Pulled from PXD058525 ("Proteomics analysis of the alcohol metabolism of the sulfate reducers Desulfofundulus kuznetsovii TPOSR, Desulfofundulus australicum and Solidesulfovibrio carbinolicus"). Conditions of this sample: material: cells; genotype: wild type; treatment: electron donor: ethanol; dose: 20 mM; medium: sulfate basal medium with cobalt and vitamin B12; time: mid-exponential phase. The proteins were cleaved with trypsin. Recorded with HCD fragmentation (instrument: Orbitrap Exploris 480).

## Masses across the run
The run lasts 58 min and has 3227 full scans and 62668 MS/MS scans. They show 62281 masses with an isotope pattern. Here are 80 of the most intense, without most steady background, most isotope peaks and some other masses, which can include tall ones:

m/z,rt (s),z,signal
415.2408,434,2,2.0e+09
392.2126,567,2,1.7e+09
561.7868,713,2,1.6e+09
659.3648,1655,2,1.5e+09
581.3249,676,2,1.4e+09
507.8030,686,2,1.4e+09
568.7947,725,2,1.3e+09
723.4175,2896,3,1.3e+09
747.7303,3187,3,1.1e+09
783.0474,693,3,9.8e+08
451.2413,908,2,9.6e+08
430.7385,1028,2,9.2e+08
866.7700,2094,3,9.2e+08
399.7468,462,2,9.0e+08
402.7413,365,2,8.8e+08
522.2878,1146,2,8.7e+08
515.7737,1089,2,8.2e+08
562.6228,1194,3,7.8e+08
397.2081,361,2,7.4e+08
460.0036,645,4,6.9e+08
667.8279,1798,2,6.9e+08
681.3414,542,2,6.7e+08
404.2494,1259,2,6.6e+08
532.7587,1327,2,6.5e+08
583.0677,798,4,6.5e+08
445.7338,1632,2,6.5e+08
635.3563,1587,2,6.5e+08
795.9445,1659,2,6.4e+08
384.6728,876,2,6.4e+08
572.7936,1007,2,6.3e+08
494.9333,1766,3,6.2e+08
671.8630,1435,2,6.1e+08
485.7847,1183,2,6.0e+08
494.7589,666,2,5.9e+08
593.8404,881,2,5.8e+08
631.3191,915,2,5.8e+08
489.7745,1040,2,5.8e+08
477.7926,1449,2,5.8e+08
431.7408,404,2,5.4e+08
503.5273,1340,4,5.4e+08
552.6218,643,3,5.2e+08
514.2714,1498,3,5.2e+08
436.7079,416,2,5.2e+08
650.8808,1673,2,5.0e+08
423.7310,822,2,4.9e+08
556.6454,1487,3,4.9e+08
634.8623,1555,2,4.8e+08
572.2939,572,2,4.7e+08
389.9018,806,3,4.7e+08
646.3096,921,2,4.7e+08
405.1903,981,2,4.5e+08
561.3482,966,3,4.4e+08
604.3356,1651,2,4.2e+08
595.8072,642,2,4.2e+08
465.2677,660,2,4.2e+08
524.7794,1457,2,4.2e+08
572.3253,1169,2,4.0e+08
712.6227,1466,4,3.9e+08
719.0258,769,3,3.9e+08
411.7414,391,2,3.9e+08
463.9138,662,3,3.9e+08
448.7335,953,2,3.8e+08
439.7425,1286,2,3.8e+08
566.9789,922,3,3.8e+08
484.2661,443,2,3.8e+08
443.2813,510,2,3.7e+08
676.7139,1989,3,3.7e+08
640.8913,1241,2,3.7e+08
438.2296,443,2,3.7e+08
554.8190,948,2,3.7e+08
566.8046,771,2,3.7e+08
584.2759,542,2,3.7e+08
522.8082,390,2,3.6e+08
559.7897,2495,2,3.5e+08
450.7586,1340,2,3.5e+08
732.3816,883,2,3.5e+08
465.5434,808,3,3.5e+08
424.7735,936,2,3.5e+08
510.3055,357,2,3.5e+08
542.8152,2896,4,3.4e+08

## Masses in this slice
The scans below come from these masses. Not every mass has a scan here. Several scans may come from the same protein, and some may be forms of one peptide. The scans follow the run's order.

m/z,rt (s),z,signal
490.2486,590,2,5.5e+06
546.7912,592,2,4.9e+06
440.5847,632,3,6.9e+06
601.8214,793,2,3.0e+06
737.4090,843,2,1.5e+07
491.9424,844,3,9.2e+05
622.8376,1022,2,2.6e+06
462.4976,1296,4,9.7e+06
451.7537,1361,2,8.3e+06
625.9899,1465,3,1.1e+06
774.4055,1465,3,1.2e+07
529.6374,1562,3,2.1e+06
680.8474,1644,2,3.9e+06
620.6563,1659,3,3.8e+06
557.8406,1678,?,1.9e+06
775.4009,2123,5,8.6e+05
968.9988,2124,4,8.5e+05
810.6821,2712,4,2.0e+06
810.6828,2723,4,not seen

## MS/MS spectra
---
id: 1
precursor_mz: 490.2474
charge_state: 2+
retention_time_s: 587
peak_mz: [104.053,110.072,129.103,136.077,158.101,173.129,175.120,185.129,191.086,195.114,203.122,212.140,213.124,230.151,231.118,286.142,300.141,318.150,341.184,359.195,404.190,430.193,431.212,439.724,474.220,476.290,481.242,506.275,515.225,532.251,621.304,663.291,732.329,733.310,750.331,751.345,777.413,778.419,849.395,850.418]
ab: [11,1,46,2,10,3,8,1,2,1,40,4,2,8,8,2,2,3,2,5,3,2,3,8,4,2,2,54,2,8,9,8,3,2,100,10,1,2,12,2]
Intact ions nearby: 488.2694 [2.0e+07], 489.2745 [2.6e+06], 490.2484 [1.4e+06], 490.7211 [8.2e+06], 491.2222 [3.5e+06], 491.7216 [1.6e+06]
Ranking:
- TKEDPSFR, 99%
Annotation: 175.120 = y1; 212.140 = b2-H2O; 213.124 = b2-NH3; 230.151 = b2; 286.142 = b5 2+; 341.184 = b3-H2O; 359.195 = b3; 431.212 = y7-NH3 2+; 439.724 = y7 2+; 474.220 = b4; 481.242 = precursor-H2O 2+; 506.275 = y4; 621.304 = y5; 732.329 = y6-H2O

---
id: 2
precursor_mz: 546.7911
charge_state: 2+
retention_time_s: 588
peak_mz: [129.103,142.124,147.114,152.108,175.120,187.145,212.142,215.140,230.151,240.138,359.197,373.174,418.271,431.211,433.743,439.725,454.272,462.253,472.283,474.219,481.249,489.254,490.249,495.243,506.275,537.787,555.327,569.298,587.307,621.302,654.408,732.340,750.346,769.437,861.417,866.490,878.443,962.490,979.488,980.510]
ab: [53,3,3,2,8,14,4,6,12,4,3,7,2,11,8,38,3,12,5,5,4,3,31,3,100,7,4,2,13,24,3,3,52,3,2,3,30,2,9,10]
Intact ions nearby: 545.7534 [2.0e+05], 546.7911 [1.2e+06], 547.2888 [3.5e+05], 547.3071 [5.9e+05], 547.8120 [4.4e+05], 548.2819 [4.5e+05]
Compared with scan 1, this peptide measures about 113.09 Da heavier. Recurring here: scan 1's y1, y4, y5 and y7 2+. Shifted by that mass: scan 1's b3 to 472.283 (b4 here), b4 to 587.307 (b5 here).
Ranking:
- LTKEDPSFR, 99%
Annotation: 175.120 = y1; 187.145 = a2; 212.142 = TK-H2O internal; 215.140 = b2; 230.151 = TK internal; 359.197 = TKE internal; 373.174 = KED internal; 431.211 = y7-NH3 2+; 439.725 = y7 2+; 454.272 = b4-H2O; 472.283 = b4; 474.219 = TKED internal; 490.249 = y8 2+; 506.275 = y4; 537.787 = precursor-H2O 2+; 569.298 = b5-H2O; 587.307 = b5; 621.302 = y5; 732.340 = y6-H2O; 750.346 = y6; 861.417 = y7-NH3; 878.443 = y7; 979.488 = y8

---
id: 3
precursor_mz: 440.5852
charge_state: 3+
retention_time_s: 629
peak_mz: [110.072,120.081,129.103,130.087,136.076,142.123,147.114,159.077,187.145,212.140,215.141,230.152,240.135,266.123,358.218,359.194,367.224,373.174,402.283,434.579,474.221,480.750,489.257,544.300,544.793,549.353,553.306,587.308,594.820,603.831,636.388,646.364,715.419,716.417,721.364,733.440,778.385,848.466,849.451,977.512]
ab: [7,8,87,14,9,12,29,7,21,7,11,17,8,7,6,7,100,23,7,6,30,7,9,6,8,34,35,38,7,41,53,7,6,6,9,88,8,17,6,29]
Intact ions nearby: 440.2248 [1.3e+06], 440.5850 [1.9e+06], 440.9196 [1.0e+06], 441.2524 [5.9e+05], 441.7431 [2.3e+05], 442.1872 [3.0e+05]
Against scan 2, the neutral mass is about 227.17 Da heavier. Recurring here: that scan's b2 and b5. Moved by the same mass, divided by the ion's charge: that scan's y1 to 402.283 (y3 here), y4 to 733.440 (y6 here), y5 to 848.466 (y7 here), y6 to 977.512 (y8 here), y7 2+ to 553.306 (y9 2+ here).
Ranking:
- LTKEDPSFRVK, 99%
Annotation: 120.081 = imm. F; 129.103 = y1-H2O; 130.087 = y1-NH3; 147.114 = y1; 187.145 = a2; 212.140 = TK-H2O internal; 215.141 = b2; 230.152 = TK internal; 358.218 = y6-H2O 2+; 359.194 = TKE internal; 367.224 = y6 2+; 373.174 = KED internal; 402.283 = y3; 434.579 = precursor-H2O 3+; 474.221 = TKED internal; 480.750 = y8-NH3 2+; 489.257 = y8 2+; 544.300 = y9-H2O 2+; 544.793 = y9-NH3 2+; 549.353 = y4; 553.306 = y9 2+; 587.308 = b5; 594.820 = y10-H2O 2+; 603.831 = y10 2+; 636.388 = y5; 716.417 = y6-NH3; 733.440 = y6; 848.466 = y7; 977.512 = y8

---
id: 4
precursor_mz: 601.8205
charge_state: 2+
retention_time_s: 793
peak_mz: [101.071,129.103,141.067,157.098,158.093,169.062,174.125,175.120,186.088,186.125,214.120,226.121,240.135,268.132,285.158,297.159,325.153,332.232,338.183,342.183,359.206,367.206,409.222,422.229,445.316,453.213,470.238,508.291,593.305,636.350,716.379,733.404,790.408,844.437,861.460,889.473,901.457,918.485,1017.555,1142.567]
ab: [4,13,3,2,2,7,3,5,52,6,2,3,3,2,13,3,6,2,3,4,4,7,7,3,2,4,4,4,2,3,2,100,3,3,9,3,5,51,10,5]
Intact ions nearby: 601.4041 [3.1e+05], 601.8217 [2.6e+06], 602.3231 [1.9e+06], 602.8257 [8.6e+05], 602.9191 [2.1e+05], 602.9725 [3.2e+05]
Ranking:
- ANVGQPQVAYR, 99%
Annotation: 101.071 = imm. Q; 129.103 = VG-CO internal; 157.098 = VG internal; 158.093 = a2; 169.062 = b2-NH3; 175.120 = y1; 186.088 = b2; 186.125 = NV-CO internal; 214.120 = NV internal; 226.121 = QP internal; 268.132 = b3-NH3; 285.158 = b3; 325.153 = b4-NH3; 338.183 = y2; 342.183 = b4; 367.206 = y6 2+; 409.222 = y3; 453.213 = b5-NH3; 470.238 = b5; 508.291 = y4; 593.305 = precursor-NH3 2+; 636.350 = y5; 716.379 = y6-NH3; 733.404 = y6; 844.437 = y7-NH3; 861.460 = y7; 901.457 = y8-NH3; 918.485 = y8; 1017.555 = y9

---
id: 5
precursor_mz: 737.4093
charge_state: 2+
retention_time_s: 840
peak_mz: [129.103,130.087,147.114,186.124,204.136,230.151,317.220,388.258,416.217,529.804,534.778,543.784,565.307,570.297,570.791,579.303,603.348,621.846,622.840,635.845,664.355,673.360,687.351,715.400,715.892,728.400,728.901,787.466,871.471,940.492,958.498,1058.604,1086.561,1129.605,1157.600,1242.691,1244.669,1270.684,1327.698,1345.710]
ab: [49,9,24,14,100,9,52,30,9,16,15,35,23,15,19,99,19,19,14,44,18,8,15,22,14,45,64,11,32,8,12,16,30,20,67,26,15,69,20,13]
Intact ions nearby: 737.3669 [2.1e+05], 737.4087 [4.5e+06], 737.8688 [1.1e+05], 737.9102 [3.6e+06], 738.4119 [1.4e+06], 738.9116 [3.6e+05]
Ranking:
- TKADRDALSQALGK, 95%
- KTADRDALSQALGK, 5%
Annotation (first sequence): 129.103 = y1-H2O; 130.087 = y1-NH3; 147.114 = y1; 186.124 = y2-H2O; 204.136 = y2; 230.151 = b2; 317.220 = y3; 388.258 = y4; 416.217 = b4; 529.804 = y10 2+; 534.778 = b10-H2O 2+; 543.784 = b10 2+; 570.297 = b11-H2O 2+; 570.791 = b11-NH3 2+; 579.303 = b11 2+; 603.348 = y6; 622.840 = y12 2+; 635.845 = b12 2+; 664.355 = b13 2+; 687.351 = b6; 728.400 = precursor-H2O 2+; 728.901 = precursor-NH3 2+; 787.466 = y8; 871.471 = b8; 940.492 = b9-H2O; 958.498 = b9; 1058.604 = y10; 1086.561 = b10; 1129.605 = a11; 1157.600 = b11; 1242.691 = a12; 1244.669 = y12; 1270.684 = b12; 1327.698 = b13

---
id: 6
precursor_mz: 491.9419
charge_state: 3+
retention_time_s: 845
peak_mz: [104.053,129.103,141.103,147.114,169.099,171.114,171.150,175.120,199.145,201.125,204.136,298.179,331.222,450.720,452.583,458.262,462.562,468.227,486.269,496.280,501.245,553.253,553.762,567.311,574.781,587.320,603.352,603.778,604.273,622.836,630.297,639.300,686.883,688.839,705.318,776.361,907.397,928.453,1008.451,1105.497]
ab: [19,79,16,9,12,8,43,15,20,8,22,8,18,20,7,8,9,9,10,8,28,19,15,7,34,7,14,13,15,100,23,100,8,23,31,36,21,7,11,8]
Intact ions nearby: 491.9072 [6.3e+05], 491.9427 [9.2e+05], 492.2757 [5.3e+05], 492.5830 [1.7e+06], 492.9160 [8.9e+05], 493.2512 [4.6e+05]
The same neutral mass as scan 5, in a different charge state and at about the same time. Shared peaks include scan 5's y1, y2, y6 and y12 2+.
Ranking:
- TKADRDALSQALGK, 90%
Annotation: 129.103 = y1-H2O; 147.114 = y1; 204.136 = y2; 458.262 = y13 3+; 486.269 = precursor-NH3 3+; 587.320 = y11 2+; 603.352 = y6; 622.836 = y12 2+; 686.883 = y13 2+

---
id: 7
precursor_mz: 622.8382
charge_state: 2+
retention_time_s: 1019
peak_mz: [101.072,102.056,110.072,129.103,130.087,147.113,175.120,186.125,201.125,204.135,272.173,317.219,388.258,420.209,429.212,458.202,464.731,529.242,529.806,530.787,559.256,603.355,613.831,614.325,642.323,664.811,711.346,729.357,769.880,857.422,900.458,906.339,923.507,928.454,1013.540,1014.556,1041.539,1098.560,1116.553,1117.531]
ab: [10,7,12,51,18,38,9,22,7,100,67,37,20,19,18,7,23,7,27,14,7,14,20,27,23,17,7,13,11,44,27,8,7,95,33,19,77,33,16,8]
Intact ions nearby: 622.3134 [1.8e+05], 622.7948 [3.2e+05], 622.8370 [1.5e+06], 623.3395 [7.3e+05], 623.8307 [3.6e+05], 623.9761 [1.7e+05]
Compared with scan 6, this peptide measures about 229.14 Da lighter. Recurring here: scan 6's y1, y2 and y6.
Ranking:
- ADRDALSQALGK, 99%
Annotation: 101.072 = imm. Q; 129.103 = y1-H2O; 130.087 = y1-NH3; 147.113 = y1; 186.125 = y2-H2O; 201.125 = LS internal; 204.135 = y2; 317.219 = y3; 388.258 = y4; 420.209 = b8-H2O 2+; 429.212 = b8 2+; 458.202 = b4; 464.731 = b9 2+; 529.242 = b5; 529.806 = y10 2+; 603.355 = y6; 613.831 = precursor-H2O 2+; 614.325 = precursor-NH3 2+; 642.323 = b6; 711.346 = b7-H2O; 729.357 = b7; 857.422 = b8; 900.458 = a9; 928.454 = b9; 1013.540 = a10; 1041.539 = b10; 1098.560 = b11

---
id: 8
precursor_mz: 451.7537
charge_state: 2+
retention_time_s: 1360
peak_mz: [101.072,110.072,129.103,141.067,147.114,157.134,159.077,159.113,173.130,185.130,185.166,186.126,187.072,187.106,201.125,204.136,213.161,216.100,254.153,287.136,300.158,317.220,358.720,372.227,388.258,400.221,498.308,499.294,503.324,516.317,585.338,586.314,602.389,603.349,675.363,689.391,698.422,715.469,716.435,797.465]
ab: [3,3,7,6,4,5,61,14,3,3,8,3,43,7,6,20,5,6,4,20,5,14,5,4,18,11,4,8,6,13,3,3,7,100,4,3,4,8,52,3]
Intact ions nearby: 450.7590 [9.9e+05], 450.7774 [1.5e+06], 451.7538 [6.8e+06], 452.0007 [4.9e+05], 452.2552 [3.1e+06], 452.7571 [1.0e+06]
Compared with scan 7, the neutral mass is about 342.17 Da lighter. Shared peaks include scan 7's y1, y2, y3, y4 and y6. Moved by the same mass, divided by the ion's charge: scan 7's b5 to 187.072 (b2 here), b6 to 300.158 (b3 here), y10 2+ to 358.720 (y7 2+ here).
Ranking:
- DALSQALGK, 99%
Annotation: 101.072 = imm. Q; 129.103 = y1-H2O; 147.114 = y1; 157.134 = AL-CO internal; 159.077 = a2; 173.130 = LS-CO internal; 185.130 = AL internal; 186.126 = y2-H2O; 187.072 = b2; 187.106 = y2-NH3; 201.125 = LS internal; 204.136 = y2; 216.100 = SQ internal; 287.136 = SQA internal; 300.158 = b3; 317.220 = y3; 358.720 = y7 2+; 388.258 = y4; 400.221 = ALSQ internal; 499.294 = y5-NH3; 516.317 = y5; 585.338 = y6-H2O; 603.349 = y6; 698.422 = y7-H2O; 716.435 = y7

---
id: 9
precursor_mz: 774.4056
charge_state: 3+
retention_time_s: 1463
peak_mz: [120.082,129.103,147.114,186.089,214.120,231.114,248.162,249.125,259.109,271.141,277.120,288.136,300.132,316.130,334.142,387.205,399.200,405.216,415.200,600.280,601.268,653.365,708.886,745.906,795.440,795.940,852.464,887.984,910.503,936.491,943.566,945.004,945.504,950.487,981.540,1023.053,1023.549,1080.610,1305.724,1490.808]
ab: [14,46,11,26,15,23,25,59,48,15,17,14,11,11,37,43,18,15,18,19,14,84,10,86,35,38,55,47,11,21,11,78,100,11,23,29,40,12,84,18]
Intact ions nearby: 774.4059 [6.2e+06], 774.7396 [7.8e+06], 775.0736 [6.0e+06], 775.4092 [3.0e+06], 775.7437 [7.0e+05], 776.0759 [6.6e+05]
Ranking:
- EFGVNANVGQPQVAYRETITK, 99%
Annotation: 120.082 = imm. F; 129.103 = y1-H2O; 147.114 = y1; 186.089 = NA internal; 214.120 = VN internal; 248.162 = y2; 249.125 = a2; 259.109 = b2-H2O; 271.141 = GVN internal; 277.120 = b2; 300.132 = NAN internal; 316.130 = b3-H2O; 334.142 = b3; 399.200 = VNAN internal; 415.200 = b4-H2O; 600.280 = b6-H2O; 601.268 = b6-NH3; 653.365 = y11 2+; 708.886 = y12-NH3 2+; 745.906 = y13 2+; 795.440 = y14 2+; 795.940 = y14 2+ iso1; 852.464 = y15 2+; 887.984 = y16 2+; 910.503 = y7; 936.491 = y17-NH3 2+; 945.004 = y17 2+; 945.504 = y17 2+ iso1; 981.540 = y8; 1023.053 = y19 2+; 1023.549 = y19 2+ iso1; 1080.610 = y9; 1305.724 = y11; 1490.808 = y13

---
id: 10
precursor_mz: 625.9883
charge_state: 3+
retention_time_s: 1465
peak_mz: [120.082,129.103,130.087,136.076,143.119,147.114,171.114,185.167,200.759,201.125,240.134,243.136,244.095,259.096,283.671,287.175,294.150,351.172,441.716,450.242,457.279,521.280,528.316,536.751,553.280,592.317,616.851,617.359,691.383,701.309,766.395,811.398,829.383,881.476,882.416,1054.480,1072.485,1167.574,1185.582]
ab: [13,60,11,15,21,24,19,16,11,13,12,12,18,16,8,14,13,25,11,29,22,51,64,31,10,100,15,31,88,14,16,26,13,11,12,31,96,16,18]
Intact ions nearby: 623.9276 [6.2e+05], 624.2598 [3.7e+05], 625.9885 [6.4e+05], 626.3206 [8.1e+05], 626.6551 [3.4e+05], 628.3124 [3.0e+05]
Ranking:
- EEIKEAEAGDIVAAVGM[Oxidation]K, 99%
Annotation: 129.103 = y1-H2O; 130.087 = y1-NH3; 143.119 = VA-CO internal; 147.114 = y1; 171.114 = VA internal; 243.136 = EI internal; 244.095 = AGD internal; 259.096 = b2; 287.175 = y3-CH4SO; 294.150 = y2; 351.172 = y3; 441.716 = b8-H2O 2+; 450.242 = y4; 457.279 = y5-CH4SO; 521.280 = y5; 528.316 = y6-CH4SO; 536.751 = b10 2+; 592.317 = y6; 691.383 = y7; 811.398 = b7-H2O; 882.416 = b8-H2O; 1054.480 = b10-H2O; 1072.485 = b10; 1167.574 = b11-H2O; 1185.582 = b11

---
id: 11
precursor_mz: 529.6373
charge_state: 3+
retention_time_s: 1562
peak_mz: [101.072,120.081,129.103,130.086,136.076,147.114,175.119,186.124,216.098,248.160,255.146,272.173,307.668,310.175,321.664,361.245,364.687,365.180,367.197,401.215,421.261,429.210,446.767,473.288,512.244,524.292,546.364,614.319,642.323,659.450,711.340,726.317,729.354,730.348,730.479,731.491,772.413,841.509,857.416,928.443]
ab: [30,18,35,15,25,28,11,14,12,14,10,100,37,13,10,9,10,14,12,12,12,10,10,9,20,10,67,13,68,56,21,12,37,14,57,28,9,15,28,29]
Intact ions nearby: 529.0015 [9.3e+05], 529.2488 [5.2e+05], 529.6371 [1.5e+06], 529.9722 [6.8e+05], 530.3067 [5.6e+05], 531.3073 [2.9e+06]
Relative to scan 7, the neutral mass is about 342.23 Da heavier. The peaks in common include that scan's b6, b7, b8, b8 2+, b9 and y1. Moved by the same mass: scan 7's y2 to 546.364 (y5 here), y3 to 659.450 (y6 here), y4 to 730.479 (y7 here).
Ranking:
- ADRDALSQALGKLTK, 99%
Annotation: 101.072 = imm. Q; 129.103 = y1-H2O; 130.086 = y1-NH3; 147.114 = y1; 186.124 = GK internal; 216.098 = SQ internal; 248.160 = y2; 321.664 = b6 2+; 361.245 = y3; 365.180 = b7 2+; 421.261 = y8-NH3 2+; 429.210 = b8 2+; 473.288 = y9 2+; 546.364 = y5; 642.323 = b6; 659.450 = y6; 711.340 = b7-H2O; 729.354 = b7; 730.479 = y7; 841.509 = y8-NH3; 857.416 = b8; 928.443 = b9

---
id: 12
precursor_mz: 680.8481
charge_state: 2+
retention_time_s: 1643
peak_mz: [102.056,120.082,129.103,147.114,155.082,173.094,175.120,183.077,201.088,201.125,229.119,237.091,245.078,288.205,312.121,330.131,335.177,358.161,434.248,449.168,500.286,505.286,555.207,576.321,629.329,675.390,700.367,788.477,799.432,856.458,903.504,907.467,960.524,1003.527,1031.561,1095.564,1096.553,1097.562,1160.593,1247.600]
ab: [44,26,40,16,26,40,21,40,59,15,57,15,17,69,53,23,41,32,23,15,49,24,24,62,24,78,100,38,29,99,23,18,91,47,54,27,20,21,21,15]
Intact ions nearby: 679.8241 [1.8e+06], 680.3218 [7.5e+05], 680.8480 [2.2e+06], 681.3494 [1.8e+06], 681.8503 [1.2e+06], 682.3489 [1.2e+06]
Ranking:
- EAEAGDIVAAVGMK, 99%
Annotation: 102.056 = a1; 129.103 = y1-H2O; 147.114 = y1; 173.094 = a2; 183.077 = b2-H2O; 201.088 = b2; 201.125 = DI-CO internal; 229.119 = DI internal; 312.121 = b3-H2O; 330.131 = b3; 335.177 = y3; 434.248 = y4; 505.286 = y5; 555.207 = b6-H2O; 576.321 = y6; 675.390 = y7; 788.477 = y8; 903.504 = y9; 960.524 = y10; 1031.561 = y11

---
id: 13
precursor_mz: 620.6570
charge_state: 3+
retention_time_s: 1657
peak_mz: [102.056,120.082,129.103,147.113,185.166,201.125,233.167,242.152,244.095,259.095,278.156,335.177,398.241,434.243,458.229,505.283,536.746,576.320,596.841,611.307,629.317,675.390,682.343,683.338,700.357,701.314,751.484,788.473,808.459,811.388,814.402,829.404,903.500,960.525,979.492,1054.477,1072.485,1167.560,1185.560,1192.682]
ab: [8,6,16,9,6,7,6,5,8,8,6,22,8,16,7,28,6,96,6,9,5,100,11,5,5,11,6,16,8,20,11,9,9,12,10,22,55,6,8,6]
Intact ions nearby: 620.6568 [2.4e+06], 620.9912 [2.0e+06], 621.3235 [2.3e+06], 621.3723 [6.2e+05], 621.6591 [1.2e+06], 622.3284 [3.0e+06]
Compared with scan 10, this peptide measures about 15.99 Da lighter. Shared peaks include that scan's b2, b10, b10 2+, b11 and y1. Shifted by that mass: scan 10's y2 to 278.156, y3 to 335.177, y4 to 434.243, y5 to 505.283, y6 to 576.320.
Ranking:
- EEIKEAEAGDIVAAVGMK, 99%
Annotation: 102.056 = a1; 129.103 = y1-H2O; 147.113 = y1; 242.152 = VAA internal; 244.095 = AGD internal; 259.095 = b2; 278.156 = y2; 335.177 = y3; 434.243 = y4; 458.229 = KEAE internal; 505.283 = y5; 536.746 = b10 2+; 576.320 = y6; 611.307 = b5-H2O; 629.317 = b5; 675.390 = y7; 682.343 = b6-H2O; 700.357 = b6; 788.473 = y8; 811.388 = b7-H2O; 829.404 = b7; 903.500 = y9; 960.525 = y10; 1054.477 = b10-H2O; 1072.485 = b10; 1167.560 = b11-H2O; 1185.560 = b11

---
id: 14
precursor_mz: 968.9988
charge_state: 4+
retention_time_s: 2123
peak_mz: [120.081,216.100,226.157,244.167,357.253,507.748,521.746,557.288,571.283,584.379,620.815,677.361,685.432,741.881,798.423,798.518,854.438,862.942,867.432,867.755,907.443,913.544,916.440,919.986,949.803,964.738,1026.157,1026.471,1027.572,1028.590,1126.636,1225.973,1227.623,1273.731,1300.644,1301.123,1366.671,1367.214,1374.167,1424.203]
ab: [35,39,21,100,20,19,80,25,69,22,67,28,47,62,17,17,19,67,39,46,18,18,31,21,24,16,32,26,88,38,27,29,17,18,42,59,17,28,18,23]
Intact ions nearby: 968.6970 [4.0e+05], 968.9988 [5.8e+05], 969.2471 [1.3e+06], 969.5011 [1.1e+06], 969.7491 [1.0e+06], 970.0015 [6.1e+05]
Ranking:
- QTGGRGQYGHVVLEIEPKEDGGYEFVNDITGGIIPK, 90%
Annotation: 120.081 = imm. F; 216.100 = TGG internal; 226.157 = y2-H2O; 244.167 = y2; 357.253 = y3; 521.746 = b10 2+; 557.288 = b6; 571.283 = b11 2+; 584.379 = y6; 620.815 = b12 2+; 677.361 = b13 2+; 685.432 = y7; 741.881 = b14 2+; 798.423 = b15 2+; 798.518 = y8; 854.438 = b16-NH3 2+; 862.942 = b16 2+; 867.432 = b24 3+; 913.544 = y9; 916.440 = b25 3+; 964.738 = precursor-NH3 4+; 1027.572 = y10; 1126.636 = y11; 1273.731 = y12; 1300.644 = b24 2+; 1374.167 = b25 2+

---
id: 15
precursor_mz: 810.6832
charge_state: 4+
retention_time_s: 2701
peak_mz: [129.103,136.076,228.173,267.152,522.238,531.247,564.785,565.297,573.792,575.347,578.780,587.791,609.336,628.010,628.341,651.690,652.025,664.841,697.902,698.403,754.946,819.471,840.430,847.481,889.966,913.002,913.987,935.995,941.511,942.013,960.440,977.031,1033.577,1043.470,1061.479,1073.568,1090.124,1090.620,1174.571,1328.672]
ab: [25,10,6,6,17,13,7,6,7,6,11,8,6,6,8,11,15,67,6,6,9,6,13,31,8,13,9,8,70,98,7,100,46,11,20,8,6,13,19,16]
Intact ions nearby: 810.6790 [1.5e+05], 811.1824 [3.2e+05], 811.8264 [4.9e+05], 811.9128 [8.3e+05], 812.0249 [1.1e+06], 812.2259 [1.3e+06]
Ranking:
- VKSDEESGQTLIAGMGELHLEIIVDRLMR, 90%
Annotation: 228.173 = b2; 522.238 = b10-H2O 2+; 531.247 = b10 2+; 575.347 = y4; 578.780 = b11-H2O 2+; 587.791 = b11 2+; 628.010 = y16 3+; 628.341 = y16 3+ iso1; 651.690 = y17 3+; 652.025 = y17 3+ iso1; 697.902 = y11 2+; 698.403 = y11 2+ iso1; 847.481 = y14 2+; 913.002 = y15 2+; 941.511 = y16 2+; 942.013 = y16 2+ iso1; 960.440 = b9; 977.031 = y17 2+; 1033.577 = y18 2+; 1043.470 = b10-H2O; 1061.479 = b10; 1090.124 = y19 2+; 1090.620 = y19 2+ iso1; 1174.571 = b11

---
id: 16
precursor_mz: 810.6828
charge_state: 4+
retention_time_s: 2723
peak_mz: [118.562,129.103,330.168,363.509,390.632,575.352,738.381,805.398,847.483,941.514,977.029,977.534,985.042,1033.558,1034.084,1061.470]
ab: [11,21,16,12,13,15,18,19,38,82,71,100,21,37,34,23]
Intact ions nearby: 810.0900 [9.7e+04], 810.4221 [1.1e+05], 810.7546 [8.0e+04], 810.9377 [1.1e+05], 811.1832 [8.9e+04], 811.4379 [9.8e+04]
Same precursor as scan 15 and at about the same time. The peaks in common include scan 15's b10, y4, y14 2+, y16 2+, y17 2+ and y18 2+.
Ranking:
- VKSDEESGQTLIAGMGELHLEIIVDRLMR, 60%
Annotation: 575.352 = y4; 847.483 = y14 2+; 941.514 = y16 2+; 977.029 = y17 2+; 977.534 = y17 2+ iso1; 1033.558 = y18 2+; 1061.470 = b10

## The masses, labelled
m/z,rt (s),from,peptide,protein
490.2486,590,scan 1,TKEDPSFR,fusA
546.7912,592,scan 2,LTKEDPSFR,fusA
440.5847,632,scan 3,LTKEDPSFRVK,fusA
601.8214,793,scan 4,ANVGQPQVAYR,fusA
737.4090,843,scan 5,TKADRDALSQALGK,fusA
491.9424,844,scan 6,TKADRDALSQALGK,fusA
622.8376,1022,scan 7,ADRDALSQALGK,fusA
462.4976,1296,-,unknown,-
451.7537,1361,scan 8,DALSQALGK,fusA
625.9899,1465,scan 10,EEIKEAEAGDIVAAVGM[Oxidation]K,fusA
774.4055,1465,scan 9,EFGVNANVGQPQVAYRETITK,fusA
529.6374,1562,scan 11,ADRDALSQALGKLTK,fusA
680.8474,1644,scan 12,EAEAGDIVAAVGMK,fusA
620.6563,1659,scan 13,EEIKEAEAGDIVAAVGMK,fusA
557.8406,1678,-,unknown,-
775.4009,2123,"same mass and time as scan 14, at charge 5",QTGGRGQYGHVVLEIEPKEDGGYEFVNDITGGIIPK,fusA
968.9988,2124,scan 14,QTGGRGQYGHVVLEIEPKEDGGYEFVNDITGGIIPK,fusA
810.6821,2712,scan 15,VKSDEESGQTLIAGMGELHLEIIVDRLMR,fusA
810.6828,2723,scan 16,VKSDEESGQTLIAGMGELHLEIIVDRLMR (uncertain),"fusA, if the peptide is right"

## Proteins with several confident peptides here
- Scans 1, 2, 3, 4, 5, 6, 7, 8, 9, 10, 11, 12, 13, 14 and 15: 13 peptides of Elongation factor G (fusA, A0A4P6HNU5, Solidesulfovibrio carbinolicus). These scans cover residues 365-382, 417-489 and 500-535 of its 690 residues. Scan 16 may belong here too.